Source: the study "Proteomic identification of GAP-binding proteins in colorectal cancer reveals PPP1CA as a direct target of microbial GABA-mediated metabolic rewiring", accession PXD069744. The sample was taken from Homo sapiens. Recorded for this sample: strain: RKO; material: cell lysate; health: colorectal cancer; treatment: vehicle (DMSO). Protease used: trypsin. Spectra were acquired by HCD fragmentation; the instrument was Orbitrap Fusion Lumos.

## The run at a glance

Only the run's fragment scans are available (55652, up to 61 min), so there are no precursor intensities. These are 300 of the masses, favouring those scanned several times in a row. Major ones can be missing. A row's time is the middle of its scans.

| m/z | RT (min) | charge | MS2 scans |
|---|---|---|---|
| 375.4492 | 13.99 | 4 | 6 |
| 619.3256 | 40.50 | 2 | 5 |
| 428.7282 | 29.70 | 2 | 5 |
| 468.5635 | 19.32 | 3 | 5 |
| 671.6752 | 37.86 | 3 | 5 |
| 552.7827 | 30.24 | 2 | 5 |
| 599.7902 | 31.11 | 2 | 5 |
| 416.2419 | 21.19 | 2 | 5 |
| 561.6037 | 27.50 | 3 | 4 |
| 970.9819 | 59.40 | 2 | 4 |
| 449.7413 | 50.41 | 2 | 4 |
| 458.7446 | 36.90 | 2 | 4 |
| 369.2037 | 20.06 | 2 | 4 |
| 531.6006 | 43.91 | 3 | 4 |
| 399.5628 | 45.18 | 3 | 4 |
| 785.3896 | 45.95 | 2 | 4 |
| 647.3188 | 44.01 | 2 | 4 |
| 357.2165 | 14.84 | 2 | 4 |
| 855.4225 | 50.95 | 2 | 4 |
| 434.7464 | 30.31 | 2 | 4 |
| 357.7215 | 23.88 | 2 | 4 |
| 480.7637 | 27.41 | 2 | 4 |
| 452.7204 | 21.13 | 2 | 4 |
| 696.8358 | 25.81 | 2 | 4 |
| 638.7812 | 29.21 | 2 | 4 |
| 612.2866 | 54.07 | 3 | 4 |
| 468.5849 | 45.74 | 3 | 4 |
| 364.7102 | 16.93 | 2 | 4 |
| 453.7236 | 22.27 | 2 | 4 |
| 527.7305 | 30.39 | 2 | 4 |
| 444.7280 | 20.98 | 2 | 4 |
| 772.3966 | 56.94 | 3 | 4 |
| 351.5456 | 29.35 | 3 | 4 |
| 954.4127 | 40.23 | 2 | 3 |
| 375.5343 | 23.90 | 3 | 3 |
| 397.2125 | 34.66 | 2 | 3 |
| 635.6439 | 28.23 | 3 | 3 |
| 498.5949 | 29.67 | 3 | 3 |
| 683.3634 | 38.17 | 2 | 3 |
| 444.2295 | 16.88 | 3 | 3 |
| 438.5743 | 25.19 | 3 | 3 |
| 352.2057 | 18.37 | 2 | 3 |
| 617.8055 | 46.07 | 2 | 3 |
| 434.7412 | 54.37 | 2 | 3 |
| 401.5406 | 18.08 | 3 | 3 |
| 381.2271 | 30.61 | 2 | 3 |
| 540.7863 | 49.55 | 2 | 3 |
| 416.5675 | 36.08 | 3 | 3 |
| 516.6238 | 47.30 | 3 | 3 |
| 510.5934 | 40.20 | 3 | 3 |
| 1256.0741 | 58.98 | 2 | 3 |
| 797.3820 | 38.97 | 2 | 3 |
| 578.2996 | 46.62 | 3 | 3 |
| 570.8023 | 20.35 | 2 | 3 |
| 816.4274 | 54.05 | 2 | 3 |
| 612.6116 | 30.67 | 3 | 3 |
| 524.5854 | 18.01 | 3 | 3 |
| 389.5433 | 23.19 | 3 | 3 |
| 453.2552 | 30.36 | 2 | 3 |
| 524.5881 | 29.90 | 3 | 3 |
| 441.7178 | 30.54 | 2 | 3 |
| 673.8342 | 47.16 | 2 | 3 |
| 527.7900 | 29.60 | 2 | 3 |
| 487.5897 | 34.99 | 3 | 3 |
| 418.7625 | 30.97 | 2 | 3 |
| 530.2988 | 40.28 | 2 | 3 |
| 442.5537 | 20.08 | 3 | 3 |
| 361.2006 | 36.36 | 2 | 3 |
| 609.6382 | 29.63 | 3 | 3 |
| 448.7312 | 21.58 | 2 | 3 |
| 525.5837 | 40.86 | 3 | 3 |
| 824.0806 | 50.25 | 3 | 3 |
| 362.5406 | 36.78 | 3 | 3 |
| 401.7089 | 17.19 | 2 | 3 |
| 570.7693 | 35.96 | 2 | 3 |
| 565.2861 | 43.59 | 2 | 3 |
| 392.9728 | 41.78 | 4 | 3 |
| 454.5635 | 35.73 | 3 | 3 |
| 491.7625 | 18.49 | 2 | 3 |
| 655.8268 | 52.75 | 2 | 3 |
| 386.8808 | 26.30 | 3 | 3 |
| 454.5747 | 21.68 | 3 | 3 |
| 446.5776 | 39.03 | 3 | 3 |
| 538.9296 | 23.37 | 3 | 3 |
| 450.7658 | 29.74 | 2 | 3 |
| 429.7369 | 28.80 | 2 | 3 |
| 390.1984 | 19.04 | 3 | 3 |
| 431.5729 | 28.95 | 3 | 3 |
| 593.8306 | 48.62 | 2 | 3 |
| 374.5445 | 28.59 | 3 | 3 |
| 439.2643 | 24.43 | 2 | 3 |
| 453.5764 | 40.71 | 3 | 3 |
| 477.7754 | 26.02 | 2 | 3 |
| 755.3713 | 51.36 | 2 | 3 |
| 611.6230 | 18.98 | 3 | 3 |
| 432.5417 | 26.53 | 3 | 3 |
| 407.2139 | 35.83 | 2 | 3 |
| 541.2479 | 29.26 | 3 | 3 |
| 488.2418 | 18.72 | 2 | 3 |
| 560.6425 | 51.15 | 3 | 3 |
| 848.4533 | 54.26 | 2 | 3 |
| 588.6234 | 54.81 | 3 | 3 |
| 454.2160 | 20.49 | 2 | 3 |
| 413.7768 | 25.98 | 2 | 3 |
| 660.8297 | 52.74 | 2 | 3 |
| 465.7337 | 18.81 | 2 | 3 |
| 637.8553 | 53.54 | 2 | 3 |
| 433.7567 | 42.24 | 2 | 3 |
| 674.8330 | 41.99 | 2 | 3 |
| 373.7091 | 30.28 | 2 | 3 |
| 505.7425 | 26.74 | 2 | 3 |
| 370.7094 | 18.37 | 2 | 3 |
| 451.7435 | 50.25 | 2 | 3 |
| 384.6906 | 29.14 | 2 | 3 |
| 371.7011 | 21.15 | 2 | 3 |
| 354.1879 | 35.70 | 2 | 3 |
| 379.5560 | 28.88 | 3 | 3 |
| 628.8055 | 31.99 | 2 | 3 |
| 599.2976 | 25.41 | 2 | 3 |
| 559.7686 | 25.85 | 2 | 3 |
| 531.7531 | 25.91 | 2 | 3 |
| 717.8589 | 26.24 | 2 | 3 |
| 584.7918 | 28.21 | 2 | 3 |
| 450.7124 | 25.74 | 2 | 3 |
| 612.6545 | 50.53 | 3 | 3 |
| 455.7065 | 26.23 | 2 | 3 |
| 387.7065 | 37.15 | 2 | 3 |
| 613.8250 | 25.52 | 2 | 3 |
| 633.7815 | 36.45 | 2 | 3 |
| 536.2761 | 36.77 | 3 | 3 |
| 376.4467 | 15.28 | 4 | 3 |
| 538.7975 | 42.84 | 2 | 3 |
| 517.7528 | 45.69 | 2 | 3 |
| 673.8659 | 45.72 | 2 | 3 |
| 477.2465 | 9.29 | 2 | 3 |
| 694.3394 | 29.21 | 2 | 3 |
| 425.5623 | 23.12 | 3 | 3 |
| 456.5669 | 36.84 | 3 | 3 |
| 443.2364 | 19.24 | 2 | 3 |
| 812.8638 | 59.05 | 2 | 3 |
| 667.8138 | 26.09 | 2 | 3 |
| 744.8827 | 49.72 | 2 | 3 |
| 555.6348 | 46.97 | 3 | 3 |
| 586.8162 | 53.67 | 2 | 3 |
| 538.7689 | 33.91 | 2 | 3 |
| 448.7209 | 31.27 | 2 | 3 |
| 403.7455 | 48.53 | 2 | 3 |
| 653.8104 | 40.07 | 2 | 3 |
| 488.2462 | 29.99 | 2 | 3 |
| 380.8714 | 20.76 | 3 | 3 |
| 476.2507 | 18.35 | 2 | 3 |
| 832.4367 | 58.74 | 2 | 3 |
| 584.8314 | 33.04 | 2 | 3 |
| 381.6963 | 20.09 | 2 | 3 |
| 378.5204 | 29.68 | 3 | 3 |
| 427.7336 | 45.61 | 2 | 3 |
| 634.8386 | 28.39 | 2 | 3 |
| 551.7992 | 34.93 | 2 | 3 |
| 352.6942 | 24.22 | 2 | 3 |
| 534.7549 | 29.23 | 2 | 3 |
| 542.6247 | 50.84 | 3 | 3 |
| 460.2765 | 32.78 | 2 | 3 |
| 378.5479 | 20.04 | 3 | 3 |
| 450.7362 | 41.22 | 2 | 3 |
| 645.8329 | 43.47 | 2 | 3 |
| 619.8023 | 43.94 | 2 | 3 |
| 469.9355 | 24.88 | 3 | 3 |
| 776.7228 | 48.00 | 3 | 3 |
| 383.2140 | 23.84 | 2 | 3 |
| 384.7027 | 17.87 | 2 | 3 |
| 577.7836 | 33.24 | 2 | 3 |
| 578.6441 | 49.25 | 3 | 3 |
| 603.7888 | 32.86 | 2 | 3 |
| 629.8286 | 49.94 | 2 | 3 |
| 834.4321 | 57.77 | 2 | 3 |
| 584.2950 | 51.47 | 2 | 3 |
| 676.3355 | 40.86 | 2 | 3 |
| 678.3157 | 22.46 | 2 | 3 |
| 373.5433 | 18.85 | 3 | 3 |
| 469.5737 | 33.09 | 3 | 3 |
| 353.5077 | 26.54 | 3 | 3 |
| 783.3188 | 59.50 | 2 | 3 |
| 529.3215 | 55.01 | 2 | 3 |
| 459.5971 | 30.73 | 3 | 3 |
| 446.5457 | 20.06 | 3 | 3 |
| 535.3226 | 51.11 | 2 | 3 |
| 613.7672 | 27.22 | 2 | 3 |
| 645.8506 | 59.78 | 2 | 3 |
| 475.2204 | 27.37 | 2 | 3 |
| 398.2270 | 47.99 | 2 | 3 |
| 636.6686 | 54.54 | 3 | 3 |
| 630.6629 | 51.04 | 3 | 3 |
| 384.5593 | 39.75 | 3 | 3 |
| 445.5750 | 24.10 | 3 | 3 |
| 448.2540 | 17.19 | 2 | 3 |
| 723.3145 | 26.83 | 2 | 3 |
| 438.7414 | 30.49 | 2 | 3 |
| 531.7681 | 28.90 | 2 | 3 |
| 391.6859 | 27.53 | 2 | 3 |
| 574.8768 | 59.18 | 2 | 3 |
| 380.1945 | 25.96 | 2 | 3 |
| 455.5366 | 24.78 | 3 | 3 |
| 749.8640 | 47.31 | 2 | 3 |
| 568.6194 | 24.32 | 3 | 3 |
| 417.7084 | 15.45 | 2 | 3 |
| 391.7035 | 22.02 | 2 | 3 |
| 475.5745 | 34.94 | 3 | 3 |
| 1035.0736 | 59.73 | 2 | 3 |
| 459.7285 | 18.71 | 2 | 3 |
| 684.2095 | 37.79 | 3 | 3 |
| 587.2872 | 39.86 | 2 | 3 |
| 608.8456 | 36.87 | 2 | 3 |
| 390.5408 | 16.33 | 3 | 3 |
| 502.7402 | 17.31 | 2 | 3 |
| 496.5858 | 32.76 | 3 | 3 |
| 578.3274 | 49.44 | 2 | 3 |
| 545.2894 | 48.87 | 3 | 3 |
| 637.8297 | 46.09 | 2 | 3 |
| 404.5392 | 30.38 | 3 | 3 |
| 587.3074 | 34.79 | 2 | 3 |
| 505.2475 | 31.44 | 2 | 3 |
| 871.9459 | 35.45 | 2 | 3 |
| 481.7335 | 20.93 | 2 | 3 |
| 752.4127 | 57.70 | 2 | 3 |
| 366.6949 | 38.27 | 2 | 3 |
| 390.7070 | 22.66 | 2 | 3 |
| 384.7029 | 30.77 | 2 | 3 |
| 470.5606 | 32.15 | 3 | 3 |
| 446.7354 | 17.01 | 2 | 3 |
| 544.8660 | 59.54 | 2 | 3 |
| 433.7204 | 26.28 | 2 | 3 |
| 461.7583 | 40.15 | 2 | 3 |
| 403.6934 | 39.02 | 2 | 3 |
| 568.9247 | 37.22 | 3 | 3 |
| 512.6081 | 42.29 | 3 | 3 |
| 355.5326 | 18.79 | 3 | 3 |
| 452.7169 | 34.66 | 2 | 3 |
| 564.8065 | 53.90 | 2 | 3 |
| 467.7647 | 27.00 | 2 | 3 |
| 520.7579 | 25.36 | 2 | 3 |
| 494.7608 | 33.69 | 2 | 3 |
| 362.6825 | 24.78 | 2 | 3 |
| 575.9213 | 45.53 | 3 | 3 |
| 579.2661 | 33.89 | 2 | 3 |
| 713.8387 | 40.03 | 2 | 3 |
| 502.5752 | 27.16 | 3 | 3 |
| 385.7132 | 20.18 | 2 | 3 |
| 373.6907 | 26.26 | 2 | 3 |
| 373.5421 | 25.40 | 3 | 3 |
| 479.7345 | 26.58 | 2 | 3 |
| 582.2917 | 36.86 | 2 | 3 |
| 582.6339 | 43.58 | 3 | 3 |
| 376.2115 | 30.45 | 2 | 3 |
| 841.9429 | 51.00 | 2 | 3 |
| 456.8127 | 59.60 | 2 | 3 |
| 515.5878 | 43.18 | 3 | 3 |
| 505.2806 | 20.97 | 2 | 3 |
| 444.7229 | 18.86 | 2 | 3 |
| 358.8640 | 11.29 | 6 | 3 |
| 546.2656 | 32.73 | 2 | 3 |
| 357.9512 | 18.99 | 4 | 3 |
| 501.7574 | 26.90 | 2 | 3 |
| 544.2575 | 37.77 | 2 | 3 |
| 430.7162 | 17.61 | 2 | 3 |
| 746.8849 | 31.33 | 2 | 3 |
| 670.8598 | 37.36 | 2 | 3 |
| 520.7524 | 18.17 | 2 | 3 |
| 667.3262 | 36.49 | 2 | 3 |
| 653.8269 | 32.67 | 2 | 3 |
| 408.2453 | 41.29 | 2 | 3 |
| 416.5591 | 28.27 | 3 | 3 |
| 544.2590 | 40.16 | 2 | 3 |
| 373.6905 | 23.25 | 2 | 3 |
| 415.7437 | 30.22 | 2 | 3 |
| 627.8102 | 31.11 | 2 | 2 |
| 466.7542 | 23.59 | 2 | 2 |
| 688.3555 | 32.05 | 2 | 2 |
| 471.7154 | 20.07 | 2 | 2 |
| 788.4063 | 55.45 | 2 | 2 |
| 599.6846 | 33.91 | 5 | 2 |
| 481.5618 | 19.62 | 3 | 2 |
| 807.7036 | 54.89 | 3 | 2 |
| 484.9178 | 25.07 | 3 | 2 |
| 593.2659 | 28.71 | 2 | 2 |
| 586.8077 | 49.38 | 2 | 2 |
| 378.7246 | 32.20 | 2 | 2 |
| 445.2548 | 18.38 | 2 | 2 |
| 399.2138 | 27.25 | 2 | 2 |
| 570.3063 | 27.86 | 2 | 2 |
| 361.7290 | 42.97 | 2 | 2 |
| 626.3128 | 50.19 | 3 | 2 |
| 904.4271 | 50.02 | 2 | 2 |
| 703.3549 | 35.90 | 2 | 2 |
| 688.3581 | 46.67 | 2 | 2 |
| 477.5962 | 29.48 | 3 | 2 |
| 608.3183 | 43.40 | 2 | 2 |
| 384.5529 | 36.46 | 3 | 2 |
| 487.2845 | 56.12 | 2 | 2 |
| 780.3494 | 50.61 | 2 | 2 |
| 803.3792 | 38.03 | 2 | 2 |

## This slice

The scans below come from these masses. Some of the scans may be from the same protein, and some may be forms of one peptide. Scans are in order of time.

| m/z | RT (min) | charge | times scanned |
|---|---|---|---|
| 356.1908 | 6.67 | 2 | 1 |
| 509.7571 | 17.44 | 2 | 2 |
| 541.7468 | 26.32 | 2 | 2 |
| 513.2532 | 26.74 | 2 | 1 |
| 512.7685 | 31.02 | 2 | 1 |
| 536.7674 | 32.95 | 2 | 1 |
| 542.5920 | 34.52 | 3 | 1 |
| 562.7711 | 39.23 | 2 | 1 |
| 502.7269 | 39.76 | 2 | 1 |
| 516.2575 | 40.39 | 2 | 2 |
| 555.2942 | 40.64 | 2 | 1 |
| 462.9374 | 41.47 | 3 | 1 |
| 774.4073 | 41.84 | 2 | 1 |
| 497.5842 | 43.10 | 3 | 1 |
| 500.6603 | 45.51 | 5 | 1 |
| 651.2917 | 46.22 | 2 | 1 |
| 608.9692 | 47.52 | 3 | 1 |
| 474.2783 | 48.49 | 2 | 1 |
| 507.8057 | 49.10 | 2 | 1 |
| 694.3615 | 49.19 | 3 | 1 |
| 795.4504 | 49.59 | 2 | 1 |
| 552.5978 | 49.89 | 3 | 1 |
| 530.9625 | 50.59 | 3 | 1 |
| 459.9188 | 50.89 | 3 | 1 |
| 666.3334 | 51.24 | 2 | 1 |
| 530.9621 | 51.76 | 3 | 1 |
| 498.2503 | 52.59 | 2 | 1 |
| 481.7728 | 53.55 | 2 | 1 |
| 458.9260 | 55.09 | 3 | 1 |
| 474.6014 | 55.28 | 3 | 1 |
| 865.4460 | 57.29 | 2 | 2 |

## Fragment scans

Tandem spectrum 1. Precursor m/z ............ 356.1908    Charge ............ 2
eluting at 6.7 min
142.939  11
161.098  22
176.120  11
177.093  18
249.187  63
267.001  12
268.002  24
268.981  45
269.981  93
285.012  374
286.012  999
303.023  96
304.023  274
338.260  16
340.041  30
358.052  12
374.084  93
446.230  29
Fragment annotation: y4 (446.230)
Candidates, best first:
#1 PPAPSDK [0.45]
#2 another sequence or form [0.55]

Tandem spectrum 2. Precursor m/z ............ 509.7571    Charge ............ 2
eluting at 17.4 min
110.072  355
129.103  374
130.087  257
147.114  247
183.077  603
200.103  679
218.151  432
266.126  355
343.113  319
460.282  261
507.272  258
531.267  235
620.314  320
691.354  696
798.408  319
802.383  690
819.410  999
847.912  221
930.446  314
Fragment annotation: y7 (819.410) | y6 (691.354) | y7-NH3 (802.383) | b2 (200.103) | b2-NH3 (183.077) | y2 (218.151) | y1-H2O (129.103) | y5 (620.314) | y8-NH3 (930.446) | y4 (460.282) | y1-NH3 (130.087) | y1 (147.114)
Candidates, best first:
#1 AQQAC[+57.0215]IEAK [0.99]

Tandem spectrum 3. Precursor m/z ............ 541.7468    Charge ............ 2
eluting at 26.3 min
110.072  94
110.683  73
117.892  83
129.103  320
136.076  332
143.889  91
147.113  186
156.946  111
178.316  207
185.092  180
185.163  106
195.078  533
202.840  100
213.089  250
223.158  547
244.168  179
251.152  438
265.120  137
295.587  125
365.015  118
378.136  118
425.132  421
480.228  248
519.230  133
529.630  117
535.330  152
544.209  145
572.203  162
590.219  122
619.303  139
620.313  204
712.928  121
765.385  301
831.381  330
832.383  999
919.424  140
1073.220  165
Fragment annotation: no assignments
Candidates, best first: unassigned

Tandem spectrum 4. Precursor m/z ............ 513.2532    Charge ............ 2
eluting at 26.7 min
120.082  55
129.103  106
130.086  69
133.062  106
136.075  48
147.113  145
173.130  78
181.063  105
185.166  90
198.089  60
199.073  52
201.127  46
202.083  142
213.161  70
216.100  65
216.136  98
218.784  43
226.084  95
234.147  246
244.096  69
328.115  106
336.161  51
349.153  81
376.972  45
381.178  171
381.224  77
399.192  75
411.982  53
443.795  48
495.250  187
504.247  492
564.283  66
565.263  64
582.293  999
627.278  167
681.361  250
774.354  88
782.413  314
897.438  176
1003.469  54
Fragment annotation: y5 (582.293) | parent-H2O(2+) (504.247) | y7 (782.413) | y6 (681.361) | y2 (234.147) | y8 (897.438) | b6-H2O (627.278) | y1 (147.113) | internal SN (202.083) | y1-H2O (129.103) | b3-NH3 (328.115) | y2-H2O (216.136) | b2-H2O (226.084) | b7-H2O (774.354) | internal SNF (349.153) | y1-NH3 (130.086) | b2 (244.096) | y5-H2O (564.283) | a2 (216.100) | y5-NH3 (565.263) | immonium F (120.082)
Candidates, best first:
#1 QDTVSNFSK [0.99]

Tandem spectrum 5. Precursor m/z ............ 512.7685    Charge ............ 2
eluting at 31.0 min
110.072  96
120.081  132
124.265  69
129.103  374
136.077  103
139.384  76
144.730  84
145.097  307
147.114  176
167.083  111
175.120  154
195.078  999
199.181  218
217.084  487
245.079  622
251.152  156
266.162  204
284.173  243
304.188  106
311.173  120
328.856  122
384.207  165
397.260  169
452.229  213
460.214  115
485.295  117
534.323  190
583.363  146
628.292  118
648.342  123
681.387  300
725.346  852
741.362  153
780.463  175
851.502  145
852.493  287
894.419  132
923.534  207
Fragment annotation: b2 (245.079) | a2 (217.084) | y1-H2O (129.103) | y5 (681.387) | y2 (284.173) | y2-H2O (266.162) | y4 (534.323) | y1 (147.114) | y6 (780.463) | y3 (397.260) | internal VFH (384.207) | b6 (741.362) | immonium F (120.081) | immonium H (110.072)
Candidates, best first:
#1 DEVFHIHK [0.99]

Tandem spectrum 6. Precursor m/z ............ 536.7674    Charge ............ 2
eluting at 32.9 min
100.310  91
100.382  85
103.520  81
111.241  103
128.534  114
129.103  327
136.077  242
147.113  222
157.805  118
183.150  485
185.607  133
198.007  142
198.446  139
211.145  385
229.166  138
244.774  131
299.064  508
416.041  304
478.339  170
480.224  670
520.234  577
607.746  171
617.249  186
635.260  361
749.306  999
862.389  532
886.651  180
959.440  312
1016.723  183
Fragment annotation: no assignments
Candidates, best first: no peptide assigned

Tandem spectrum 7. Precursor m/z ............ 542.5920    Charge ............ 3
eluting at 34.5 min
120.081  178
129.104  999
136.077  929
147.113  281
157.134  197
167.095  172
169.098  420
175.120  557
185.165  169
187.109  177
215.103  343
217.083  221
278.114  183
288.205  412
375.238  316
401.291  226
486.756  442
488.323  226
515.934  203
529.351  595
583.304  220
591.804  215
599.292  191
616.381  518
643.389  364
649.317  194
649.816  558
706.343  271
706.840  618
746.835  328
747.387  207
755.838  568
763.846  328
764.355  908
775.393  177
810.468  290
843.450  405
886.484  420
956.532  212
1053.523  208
Fragment annotation: y1 (175.120) | y5 (616.381) | y2 (288.205) | b2 (215.103) | y12(2+) (763.846) | y3 (375.238) | y6 (810.468) | y11(2+) (706.343) | y4 (488.323) | y9(2+) (591.804) | y10(2+) (649.317) | a2 (187.109)
Candidates, best first:
#1 VDNDENEH[+57.0215]QLSLR [0.70]
#2 another sequence or form [0.30]

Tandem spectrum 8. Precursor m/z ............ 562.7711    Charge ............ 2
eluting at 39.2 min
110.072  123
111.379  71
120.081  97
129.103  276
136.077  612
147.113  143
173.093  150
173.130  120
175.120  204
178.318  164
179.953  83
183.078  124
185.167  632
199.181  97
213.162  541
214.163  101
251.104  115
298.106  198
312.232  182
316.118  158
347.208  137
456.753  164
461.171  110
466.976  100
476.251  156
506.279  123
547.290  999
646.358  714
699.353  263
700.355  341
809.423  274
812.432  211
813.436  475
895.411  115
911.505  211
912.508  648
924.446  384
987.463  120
Fragment annotation: y5 (547.290) | y6 (646.358) | immonium Y (136.077) | y8 (924.446) | y7 (809.423) | y1 (175.120) | b3-H2O (298.106) | b3 (316.118) | y4 (476.251) | a2 (173.093) | y3 (347.208) | b2-H2O (183.078) | b4-H2O (461.171)
Candidates, best first:
#1 EADYVAQ[+0.9840]ATR [0.99]

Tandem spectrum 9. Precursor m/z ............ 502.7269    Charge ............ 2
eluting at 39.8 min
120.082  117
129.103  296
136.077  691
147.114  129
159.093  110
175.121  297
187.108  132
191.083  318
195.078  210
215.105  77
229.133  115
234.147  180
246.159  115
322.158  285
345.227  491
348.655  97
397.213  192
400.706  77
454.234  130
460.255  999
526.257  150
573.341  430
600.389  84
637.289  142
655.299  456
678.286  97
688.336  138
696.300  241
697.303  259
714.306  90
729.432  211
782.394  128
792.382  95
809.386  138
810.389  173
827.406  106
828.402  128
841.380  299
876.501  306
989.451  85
Fragment annotation: immonium Y (136.077) | y5 (655.299) | y6 (841.380) | y1-H2O (129.103) | a2 (322.158) | y3 (397.213) | y2 (234.147) | y4 (526.257) | y5-H2O (637.289) | y1 (147.114) | immonium W (159.093)
Candidates, best first:
#1 YWEEYSK [0.99]

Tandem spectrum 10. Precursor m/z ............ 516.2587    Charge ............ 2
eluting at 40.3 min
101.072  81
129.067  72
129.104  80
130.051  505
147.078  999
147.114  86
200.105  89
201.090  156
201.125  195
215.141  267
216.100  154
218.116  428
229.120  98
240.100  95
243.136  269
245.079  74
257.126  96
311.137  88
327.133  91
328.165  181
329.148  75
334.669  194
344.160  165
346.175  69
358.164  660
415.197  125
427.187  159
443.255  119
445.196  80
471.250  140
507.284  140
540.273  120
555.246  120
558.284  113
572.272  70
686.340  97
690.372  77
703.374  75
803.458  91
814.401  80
Fragment annotation: y1 (147.078) | b3 (358.164) | y1-NH3 (130.051) | y2 (218.116) | b2 (243.136) | a2 (215.141) | internal LS (201.125) | y3-H2O (328.165) | internal SQQ (344.160) | y2-NH3 (201.090) | internal SQ (216.100) | b4 (471.250) | internal SQQA (415.197) | b5-H2O (540.273) | a4 (443.255) | b5 (558.284) | internal DL (229.120) | b6 (686.340) | internal QQ (257.126) | y2-H2O (200.105) | immonium Q (101.072) | internal EDLS (445.196) | b7 (814.401) | y3-NH3 (329.148) | internal ED (245.079) | y1-H2O (129.067) | y3 (346.175)
Candidates, best first:
#1 IEDLSQQAQ [0.99]

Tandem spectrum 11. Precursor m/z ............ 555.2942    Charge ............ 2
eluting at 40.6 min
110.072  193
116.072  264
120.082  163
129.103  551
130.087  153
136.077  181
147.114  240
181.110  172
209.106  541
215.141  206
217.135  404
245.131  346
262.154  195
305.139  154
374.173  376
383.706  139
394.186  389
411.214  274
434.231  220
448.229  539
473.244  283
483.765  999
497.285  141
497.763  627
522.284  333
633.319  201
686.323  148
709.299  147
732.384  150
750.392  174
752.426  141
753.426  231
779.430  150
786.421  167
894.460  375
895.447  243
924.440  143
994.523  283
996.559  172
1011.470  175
Fragment annotation: b9(2+) (497.763) | b2 (209.106) | b8(2+) (448.229) | internal PF-CO (217.135) | b4 (394.186) | internal PFE (374.173) | internal PF (245.131) | b5 (522.284) | y4-H2O (473.244) | b9 (994.523) | y1 (116.072) | b8 (895.447) | y2 (215.141) | immonium H (110.072) | a2 (181.110) | immonium F (120.082) | b3-H2O (305.139) | b7(2+) (383.706)
Candidates, best first:
#1 HANAKPFEVP [0.99]

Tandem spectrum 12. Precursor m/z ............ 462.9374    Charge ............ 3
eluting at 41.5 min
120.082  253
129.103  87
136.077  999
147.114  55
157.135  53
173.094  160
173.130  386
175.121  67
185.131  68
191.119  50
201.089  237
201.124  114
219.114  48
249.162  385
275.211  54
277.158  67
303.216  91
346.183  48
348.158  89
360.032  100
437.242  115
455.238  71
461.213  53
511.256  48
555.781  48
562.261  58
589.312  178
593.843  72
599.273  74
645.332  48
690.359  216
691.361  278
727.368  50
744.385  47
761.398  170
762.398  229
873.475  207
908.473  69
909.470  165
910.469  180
Fragment annotation: a2 (173.130) | y7 (873.475) | y7(2+) (437.242) | b2 (201.124) | y1-H2O (129.103) | y10(2+) (593.843) | y1 (147.114) | y2 (275.211)
Candidates, best first:
#1 SLLSLPEKEDKK [0.90]

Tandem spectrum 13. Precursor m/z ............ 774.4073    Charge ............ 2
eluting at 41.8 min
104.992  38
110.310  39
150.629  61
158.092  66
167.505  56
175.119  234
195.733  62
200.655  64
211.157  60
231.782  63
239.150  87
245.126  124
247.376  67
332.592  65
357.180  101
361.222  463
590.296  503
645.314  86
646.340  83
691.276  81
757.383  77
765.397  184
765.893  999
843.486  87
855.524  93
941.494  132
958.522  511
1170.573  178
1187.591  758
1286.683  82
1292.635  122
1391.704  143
Fragment annotation: parent-NH3(2+) (765.893) | b10 (1187.591) | b8 (958.522) | y5 (590.296) | y3 (361.222) | y1 (175.119) | parent-H2O(2+) (765.397) | b10-NH3 (1170.573) | y12 (1391.704) | b8-NH3 (941.494) | y2-NH3 (245.126) | y11 (1292.635) | b7 (843.486) | b2-NH3 (239.150) | y1-NH3 (158.092)
Candidates, best first:
#1 RVLQQFADNDVSR [0.99]

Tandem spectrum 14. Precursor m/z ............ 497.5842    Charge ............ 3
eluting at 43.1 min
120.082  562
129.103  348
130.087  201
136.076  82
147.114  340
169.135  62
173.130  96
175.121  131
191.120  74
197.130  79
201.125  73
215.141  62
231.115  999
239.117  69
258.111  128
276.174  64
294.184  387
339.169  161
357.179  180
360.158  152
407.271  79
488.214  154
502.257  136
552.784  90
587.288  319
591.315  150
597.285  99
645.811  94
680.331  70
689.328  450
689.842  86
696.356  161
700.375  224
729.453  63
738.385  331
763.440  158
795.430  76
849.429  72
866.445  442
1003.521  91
Fragment annotation: immonium F (120.082) | y12(2+) (689.328) | y7 (866.445) | y6 (738.385) | y5 (591.315) | y8(2+) (502.257) | y1 (175.121) | a2 (173.130) | y11(2+) (645.811) | y9(2+) (552.784) | b2 (201.125) | y12-H2O(2+) (680.331)
Candidates, best first:
#1 ISADTHQFSVTER [0.99]

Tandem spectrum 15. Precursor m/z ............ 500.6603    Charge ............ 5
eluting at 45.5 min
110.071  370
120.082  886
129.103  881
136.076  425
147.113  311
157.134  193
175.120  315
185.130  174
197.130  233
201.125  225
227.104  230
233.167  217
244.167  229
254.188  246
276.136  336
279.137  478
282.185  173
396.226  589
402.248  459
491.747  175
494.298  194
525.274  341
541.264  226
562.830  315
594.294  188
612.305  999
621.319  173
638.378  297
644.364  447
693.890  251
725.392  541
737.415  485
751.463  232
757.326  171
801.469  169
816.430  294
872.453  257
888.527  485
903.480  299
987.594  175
Fragment annotation: no assignments
Candidates, best first: unidentified

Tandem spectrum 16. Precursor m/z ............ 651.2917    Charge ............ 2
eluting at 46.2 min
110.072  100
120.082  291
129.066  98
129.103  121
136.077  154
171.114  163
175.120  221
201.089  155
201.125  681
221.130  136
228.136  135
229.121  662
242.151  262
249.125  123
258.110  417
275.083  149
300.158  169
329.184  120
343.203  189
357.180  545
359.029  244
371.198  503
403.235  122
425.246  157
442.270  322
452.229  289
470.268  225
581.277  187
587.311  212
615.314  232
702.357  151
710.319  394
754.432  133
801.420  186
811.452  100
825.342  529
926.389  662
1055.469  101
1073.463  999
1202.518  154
Fragment annotation: y9 (1073.463) | a2 (201.125) | y8 (926.389) | b2 (229.121) | y7 (825.342) | y6 (710.319) | immonium F (120.082) | y4 (452.229) | y1 (175.120) | y5 (581.277) | y10 (1202.518) | immonium Y (136.077) | internal FT-CO (221.130) | internal FT (249.125) | y9-H2O (1055.469)
Candidates, best first:
#1 VEFTDEEGYGR [0.99]

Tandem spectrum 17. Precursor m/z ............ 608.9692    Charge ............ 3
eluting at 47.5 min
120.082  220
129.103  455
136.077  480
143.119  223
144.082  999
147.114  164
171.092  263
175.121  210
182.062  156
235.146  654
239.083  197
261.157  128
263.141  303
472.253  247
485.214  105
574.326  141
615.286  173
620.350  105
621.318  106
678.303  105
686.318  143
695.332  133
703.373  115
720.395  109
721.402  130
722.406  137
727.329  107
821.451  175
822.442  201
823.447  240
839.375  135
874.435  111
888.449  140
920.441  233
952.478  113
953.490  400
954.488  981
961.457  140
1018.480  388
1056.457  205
Fragment annotation: no assignments
Candidates, best first: none found

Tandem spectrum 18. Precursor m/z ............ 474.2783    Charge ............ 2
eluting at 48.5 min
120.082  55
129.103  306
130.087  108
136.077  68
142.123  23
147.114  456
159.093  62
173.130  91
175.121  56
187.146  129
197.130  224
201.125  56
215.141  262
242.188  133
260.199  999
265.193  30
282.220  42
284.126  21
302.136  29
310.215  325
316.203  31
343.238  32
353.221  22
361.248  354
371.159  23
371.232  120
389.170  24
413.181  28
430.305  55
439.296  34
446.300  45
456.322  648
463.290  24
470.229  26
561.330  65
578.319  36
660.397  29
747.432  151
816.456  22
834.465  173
Fragment annotation: y2 (260.199) | y1 (147.114) | y1-H2O (129.103) | y4-NH3(2+) (215.141) | y8 (834.465) | y7 (747.432) | y2-H2O (242.188) | y1-NH3 (130.087) | a2 (173.130) | y5 (561.330) | b2 (201.125) | y4 (446.300) | internal SVD (302.136) | y6 (660.397) | internal SSVD (389.170) | y8-H2O (816.456) | internal SVD-H2O (284.126)
Candidates, best first:
#1 LSSVDSVLK [0.99]

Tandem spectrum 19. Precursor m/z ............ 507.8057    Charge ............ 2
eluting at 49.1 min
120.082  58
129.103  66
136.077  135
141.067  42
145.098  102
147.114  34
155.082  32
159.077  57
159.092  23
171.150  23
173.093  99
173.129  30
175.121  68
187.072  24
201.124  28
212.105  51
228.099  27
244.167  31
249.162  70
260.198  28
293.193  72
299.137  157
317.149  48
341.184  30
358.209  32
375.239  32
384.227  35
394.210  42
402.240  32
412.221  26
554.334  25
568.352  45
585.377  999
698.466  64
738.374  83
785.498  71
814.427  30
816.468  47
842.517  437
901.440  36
Fragment annotation: y5 (585.377) | y8 (842.517) | b4-H2O (299.137) | a2 (145.098) | b2 (173.093) | y5(2+) (293.193) | y7 (785.498) | y1 (175.121) | y6 (698.466) | internal TG (159.077) | b3-H2O (212.105) | b4 (317.149) | y5-NH3 (568.352) | internal TG-H2O (141.067) | y3-NH3 (358.209) | y3 (375.239) | b2-H2O (155.082) | internal SI-CO (173.129) | internal SI (201.124) | b5-H2O (412.221)
Candidates, best first:
#1 ATGSIPITVR [0.99]

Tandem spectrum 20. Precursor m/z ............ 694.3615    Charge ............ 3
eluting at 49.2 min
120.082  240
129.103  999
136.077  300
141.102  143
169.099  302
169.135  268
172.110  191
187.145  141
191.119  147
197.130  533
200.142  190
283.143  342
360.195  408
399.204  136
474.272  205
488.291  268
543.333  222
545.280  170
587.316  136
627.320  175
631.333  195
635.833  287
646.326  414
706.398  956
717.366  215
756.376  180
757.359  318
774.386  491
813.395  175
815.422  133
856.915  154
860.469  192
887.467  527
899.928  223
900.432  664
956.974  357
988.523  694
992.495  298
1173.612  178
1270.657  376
Fragment annotation: y1-H2O (129.103) | b6 (706.398) | b9 (988.523) | internal PVY (360.195) | internal PGQ (283.143) | immonium Y (136.077) | y7 (992.495) | internal KPVY (488.291) | immonium F (120.082) | b5 (543.333) | b8 (860.469) | b10(2+) (545.280) | a2 (191.119)
Candidates, best first:
#1 FAKPVYPGQTLQTEM[+57.0215]WK [0.35]
#2 another sequence or form [0.65]

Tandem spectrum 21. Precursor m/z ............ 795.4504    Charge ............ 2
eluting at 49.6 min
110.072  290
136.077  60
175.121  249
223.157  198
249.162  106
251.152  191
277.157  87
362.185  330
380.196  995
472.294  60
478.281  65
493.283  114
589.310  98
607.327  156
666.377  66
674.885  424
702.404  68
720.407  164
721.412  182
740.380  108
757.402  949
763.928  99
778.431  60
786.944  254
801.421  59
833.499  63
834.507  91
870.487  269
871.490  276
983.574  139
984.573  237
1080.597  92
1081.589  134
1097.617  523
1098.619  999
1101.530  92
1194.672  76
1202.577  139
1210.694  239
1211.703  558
Fragment annotation: b3 (380.196) | y6 (757.402) | y9 (1097.617) | b3-H2O (362.185) | immonium H (110.072) | y7 iso1 (871.490) | y7 (870.487) | parent-NH3(2+) (786.944) | y1 (175.121) | y10 (1210.694) | internal LH-CO (223.157) | internal LH (251.152) | b6 (720.407) | b5 (607.327) | y8 (983.574) | b4 (493.283) | y6-NH3 (740.380) | b5-H2O (589.310) | y9-NH3 (1080.597) | b6-H2O (702.404) | internal LHIN (478.281) | b7 (833.499)
Candidates, best first:
#1 ELHINLIPNKQDR [0.99]

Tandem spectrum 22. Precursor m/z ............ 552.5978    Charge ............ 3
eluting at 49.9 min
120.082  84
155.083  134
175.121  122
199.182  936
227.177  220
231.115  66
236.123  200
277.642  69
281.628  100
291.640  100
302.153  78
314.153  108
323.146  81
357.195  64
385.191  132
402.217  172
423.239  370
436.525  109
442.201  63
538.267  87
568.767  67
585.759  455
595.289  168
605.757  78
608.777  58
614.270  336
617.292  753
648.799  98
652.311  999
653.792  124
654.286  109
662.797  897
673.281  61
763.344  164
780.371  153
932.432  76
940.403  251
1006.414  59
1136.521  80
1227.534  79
Fragment annotation: no assignments
Candidates, best first: no confident match

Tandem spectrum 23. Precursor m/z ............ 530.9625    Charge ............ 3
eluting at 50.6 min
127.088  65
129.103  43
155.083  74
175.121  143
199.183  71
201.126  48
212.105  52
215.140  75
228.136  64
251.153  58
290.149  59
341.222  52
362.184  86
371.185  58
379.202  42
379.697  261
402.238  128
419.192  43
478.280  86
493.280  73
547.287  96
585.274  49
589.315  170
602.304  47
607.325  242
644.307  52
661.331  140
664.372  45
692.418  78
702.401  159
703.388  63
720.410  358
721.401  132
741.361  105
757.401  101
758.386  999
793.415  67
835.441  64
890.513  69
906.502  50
Compared with scan 21, this peptide measures about 0.98 Da heavier. Recurring here: scan 21's b4, b5, b6 and y1. Shifted by that mass: that scan's y6 to 758.386.
Fragment annotation: y6 (758.386) | b6 (720.410) | y6(2+) (379.697) | b5 (607.325) | b5-H2O (589.315) | b6-H2O (702.401) | y1 (175.121) | y5 (661.331) | y6-NH3 (741.361) | y4 (547.287) | b3-H2O (362.184) | internal LHIN (478.280) | a6 (692.418) | a2 (215.140) | b4 (493.280) | internal IN (228.136) | b6-NH3 (703.388) | y2 (290.149) | internal LH (251.153) | y6-NH3(2+) (371.185) | internal INL (341.222) | y5-NH3 (644.307) | internal PN (212.105) | y3 (419.192)
Candidates, best first:
#1 ELHINLIPNKQ[+0.9840]DR [0.98]

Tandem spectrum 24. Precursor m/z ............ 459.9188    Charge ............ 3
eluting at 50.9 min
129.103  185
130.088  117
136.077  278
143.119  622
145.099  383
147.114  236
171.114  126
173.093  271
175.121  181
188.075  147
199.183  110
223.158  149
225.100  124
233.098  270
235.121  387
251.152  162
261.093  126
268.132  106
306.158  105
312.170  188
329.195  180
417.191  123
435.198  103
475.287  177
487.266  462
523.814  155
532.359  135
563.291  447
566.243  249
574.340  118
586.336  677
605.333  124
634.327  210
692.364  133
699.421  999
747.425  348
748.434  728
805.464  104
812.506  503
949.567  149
Fragment annotation: y7 (699.421) | y6 (586.336) | y8 (812.506) | y5 (487.266) | internal PH (235.121) | a2 (233.098) | b5 (566.243) | y3-NH3 (312.170) | y1 (175.121) | y3 (329.195) | y9(2+) (475.287) | internal HI (251.152) | y10(2+) (523.814) | y9 (949.567) | internal HI-CO (223.158) | b2 (261.093) | internal APH (306.158)
Candidates, best first:
#1 MEAPHIIVGTPGR [0.99]

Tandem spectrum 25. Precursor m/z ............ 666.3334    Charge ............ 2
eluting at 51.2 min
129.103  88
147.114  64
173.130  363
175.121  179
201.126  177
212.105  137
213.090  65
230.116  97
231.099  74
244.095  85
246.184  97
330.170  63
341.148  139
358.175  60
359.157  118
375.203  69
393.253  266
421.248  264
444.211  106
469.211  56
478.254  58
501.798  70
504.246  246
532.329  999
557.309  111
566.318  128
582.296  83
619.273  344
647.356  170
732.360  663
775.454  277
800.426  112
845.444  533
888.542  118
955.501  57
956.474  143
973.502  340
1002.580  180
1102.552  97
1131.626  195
Fragment annotation: y6 (732.360) | y7 (845.444) | y5 (619.273) | y8 (973.502) | y4 (504.246) | y1 (175.121) | y8-NH3 (956.474) | b4-H2O (341.148) | b3-H2O (212.105) | b4 (359.157) | y9 (1102.552) | b3 (230.116) | b6-H2O (582.296) | internal TQ[+0.9840] (231.099) | y3 (375.203) | internal TQ[+0.9840]-H2O (213.090) | y3-NH3 (358.175) | y8-H2O(2+) (478.254) | y8-H2O (955.501) | b5-H2O (469.211)
Candidates, best first:
#1 GATQ[+0.9840]QILDEAER [0.99]

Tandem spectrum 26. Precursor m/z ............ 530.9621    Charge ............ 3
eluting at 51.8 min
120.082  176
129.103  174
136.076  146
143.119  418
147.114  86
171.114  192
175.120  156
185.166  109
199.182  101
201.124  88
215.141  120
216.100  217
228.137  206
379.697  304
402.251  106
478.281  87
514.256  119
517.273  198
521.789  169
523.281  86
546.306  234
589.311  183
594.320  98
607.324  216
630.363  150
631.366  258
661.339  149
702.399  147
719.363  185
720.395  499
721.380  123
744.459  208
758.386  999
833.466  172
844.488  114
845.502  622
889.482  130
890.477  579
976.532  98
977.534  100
Same precursor as scan 23. A modification may sit on another residue here, which would move the fragments between the two sites. Recurring here: scan 23's b5, b6, y1, y5, y6 and y6(2+).
Fragment annotation: y6 (758.386) | b6 (720.395) | y6(2+) (379.697) | y4 (546.306) | b5 (607.324) | b5-H2O (589.311) | y1 (175.120) | y5 (661.339) | b6-H2O (702.399) | a2 (215.141) | internal LHIN (478.281) | b9(2+) (523.281)
Candidates, best first:
#1 ELHINLIPN[+0.9840]KQDR [0.95]
#2 ELHINLIPNKQ[+0.9840]DR [0.05]
Positional isomers that this scan does not fully resolve.

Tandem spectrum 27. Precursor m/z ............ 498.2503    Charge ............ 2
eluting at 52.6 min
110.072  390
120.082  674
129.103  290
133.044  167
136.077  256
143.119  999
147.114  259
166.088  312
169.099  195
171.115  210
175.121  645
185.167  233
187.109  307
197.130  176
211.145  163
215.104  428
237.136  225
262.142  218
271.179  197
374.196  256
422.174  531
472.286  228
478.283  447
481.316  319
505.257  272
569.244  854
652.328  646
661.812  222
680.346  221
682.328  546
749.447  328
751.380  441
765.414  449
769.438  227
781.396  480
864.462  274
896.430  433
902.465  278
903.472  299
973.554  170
Fragment annotation: y4 (569.244) | immonium F (120.082) | y5 (682.328) | y3 (422.174) | y6 (781.396) | y7 (896.430) | b2 (215.104) | a2 (187.109) | y1-H2O (129.103) | y1 (147.114) | y2 (262.142) | immonium C(cam) (133.044)
Candidates, best first:
#1 VDVIFC[+57.0215]DK [0.99]

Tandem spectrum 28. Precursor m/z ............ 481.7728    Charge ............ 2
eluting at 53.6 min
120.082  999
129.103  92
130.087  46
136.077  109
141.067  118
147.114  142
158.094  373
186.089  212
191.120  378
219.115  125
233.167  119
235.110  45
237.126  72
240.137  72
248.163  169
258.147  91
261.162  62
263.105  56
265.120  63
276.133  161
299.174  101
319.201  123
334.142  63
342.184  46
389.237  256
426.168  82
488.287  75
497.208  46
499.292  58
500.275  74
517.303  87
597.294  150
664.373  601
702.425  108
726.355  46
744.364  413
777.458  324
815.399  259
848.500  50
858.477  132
Fragment annotation: immonium F (120.082) | y5 (664.373) | a2 (158.094) | y6 (777.458) | b2 (186.089) | y1 (147.114) | internal IF-CO (233.167) | b3 (299.174) | y1-H2O (129.103) | y2-H2O (258.147) | y4 (517.303) | y4-NH3 (500.275) | internal IF (261.162) | y4-H2O (499.292) | y7 (848.500) | y1-NH3 (130.087)
Candidates, best first:
#1 NAIFQLEK [0.99]

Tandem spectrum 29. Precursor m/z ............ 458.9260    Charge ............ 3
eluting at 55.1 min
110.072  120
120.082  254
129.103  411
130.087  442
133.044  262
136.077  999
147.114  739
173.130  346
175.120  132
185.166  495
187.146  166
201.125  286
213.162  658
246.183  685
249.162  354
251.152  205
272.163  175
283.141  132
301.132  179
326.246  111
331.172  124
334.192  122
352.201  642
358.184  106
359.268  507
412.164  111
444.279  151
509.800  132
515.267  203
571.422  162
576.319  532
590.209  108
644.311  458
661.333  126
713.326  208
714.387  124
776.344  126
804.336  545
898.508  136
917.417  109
Fragment annotation: immonium Y (136.077) | y1 (147.114) | y2 (246.183) | internal IV (213.162) | b3 (352.201) | b6 (804.336) | y3 (359.268) | internal IV-CO (185.166) | b5 (644.311) | y1-NH3 (130.087) | y1-H2O (129.103) | immonium C(cam) (133.044) | internal LH (251.152) | b4 (515.267) | internal HY (301.132) | a2 (187.146) | y5 (571.422) | a6 (776.344) | b3-H2O (334.192) | immonium H (110.072) | internal IVL (326.246) | b7 (917.417) | internal HYEC[+57.0215] (590.209)
Candidates, best first:
#1 TLHYEC[+57.0215]IVLVK [0.99]

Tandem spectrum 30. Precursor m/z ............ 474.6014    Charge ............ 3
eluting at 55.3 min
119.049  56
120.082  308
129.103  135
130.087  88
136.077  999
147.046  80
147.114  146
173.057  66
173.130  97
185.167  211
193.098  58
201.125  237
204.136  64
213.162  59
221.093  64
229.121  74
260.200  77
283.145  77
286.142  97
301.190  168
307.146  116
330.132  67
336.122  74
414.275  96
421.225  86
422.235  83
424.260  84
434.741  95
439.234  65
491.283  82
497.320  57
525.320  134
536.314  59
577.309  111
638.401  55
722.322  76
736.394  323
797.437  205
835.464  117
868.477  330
Fragment annotation: y1 (147.114) | y1-H2O (129.103) | y1-NH3 (130.087)
Candidates, best first:
#1 LPNLTHLNLSGN[+0.9840]K [0.20]
#2 LPNLTHLN[+0.9840]LSGNK [0.15]
#3 TRSKDIFDQLAK [0.15]
#4 LPN[+0.9840]LTHLNLSGNK [0.10]
#5 another sequence or form [0.40]

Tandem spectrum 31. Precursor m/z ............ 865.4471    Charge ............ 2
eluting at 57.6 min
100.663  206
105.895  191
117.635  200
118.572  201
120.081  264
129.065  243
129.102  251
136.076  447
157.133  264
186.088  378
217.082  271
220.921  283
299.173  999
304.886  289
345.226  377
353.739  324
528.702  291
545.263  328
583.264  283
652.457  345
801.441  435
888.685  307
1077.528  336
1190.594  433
Fragment annotation: no assignments
Candidates, best first: no peptide assigned

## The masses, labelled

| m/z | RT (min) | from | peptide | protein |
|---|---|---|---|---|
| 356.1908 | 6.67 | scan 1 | PPAPSDK (only a guess) | HEBP1, if the peptide is right |
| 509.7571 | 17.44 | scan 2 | AQQAC[+57.0215]IEAK | STUB1 |
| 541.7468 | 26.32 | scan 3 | no label | - |
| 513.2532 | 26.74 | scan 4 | QDTVSNFSK | CRAT |
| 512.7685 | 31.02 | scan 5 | DEVFHIHK | NCKAP1 |
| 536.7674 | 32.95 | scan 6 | no label | - |
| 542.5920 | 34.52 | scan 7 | VDNDENEH[+57.0215]QLSLR (uncertain) | NPM1, if the peptide is right |
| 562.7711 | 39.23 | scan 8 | EADYVAQ[+0.9840]ATR | HEBP1 |
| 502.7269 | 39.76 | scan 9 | YWEEYSK | CUL2 |
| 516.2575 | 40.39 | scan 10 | IEDLSQQAQ | NACA |
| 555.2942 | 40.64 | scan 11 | HANAKPFEVP | NUDT5 |
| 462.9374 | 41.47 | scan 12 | SLLSLPEKEDKK | CCAR1 |
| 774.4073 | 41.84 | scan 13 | RVLQQFADNDVSR | HSD17B4 |
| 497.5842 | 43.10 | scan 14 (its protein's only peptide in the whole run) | ISADTHQFSVTER | ERGIC2 (rests on one peptide) |
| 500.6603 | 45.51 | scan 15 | no label | - |
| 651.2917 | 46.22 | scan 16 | VEFTDEEGYGR | SF3A3 |
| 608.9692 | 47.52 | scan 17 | no label | - |
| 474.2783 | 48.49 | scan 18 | LSSVDSVLK | NCKAP1 |
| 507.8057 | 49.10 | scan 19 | ATGSIPITVR | MCM2 |
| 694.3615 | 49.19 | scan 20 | FAKPVYPGQTLQTEM[+57.0215]WK (only a guess) | HSD17B4, if the peptide is right |
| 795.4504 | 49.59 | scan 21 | ELHINLIPNKQDR | HSP90AA1 |
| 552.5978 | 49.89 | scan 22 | no label | - |
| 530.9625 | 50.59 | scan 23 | ELHINLIPNKQ[+0.9840]DR | HSP90AA1 |
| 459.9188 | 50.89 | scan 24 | MEAPHIIVGTPGR | EIF4A1 |
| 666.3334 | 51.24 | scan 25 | GATQ[+0.9840]QILDEAER | CCT2 |
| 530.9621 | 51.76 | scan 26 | ELHINLIPN[+0.9840]KQDR (site uncertain) | HSP90AA1 |
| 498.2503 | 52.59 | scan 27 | VDVIFC[+57.0215]DK | USP7 |
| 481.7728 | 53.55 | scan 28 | NAIFQLEK | UBA6 |
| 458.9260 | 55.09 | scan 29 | TLHYEC[+57.0215]IVLVK | NUDT5 |
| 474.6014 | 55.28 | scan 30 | LPNLTHLNLSGN[+0.9840]K (only a guess) | ANP32B, if the peptide is right |
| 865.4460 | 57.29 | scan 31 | no label | - |

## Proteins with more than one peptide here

- Scans 5 and 18: 2 peptides of Nck-associated protein 1 (NCKAP1, Q9Y2A7). These scans cover residues 298-305 and 897-905 of its 1128 residues.
- Scans 11 and 29: 2 peptides of ADP-sugar pyrophosphatase (NUDT5, Q9UKK9). These scans cover residues 71-81 and 206-215 of its 219 residues.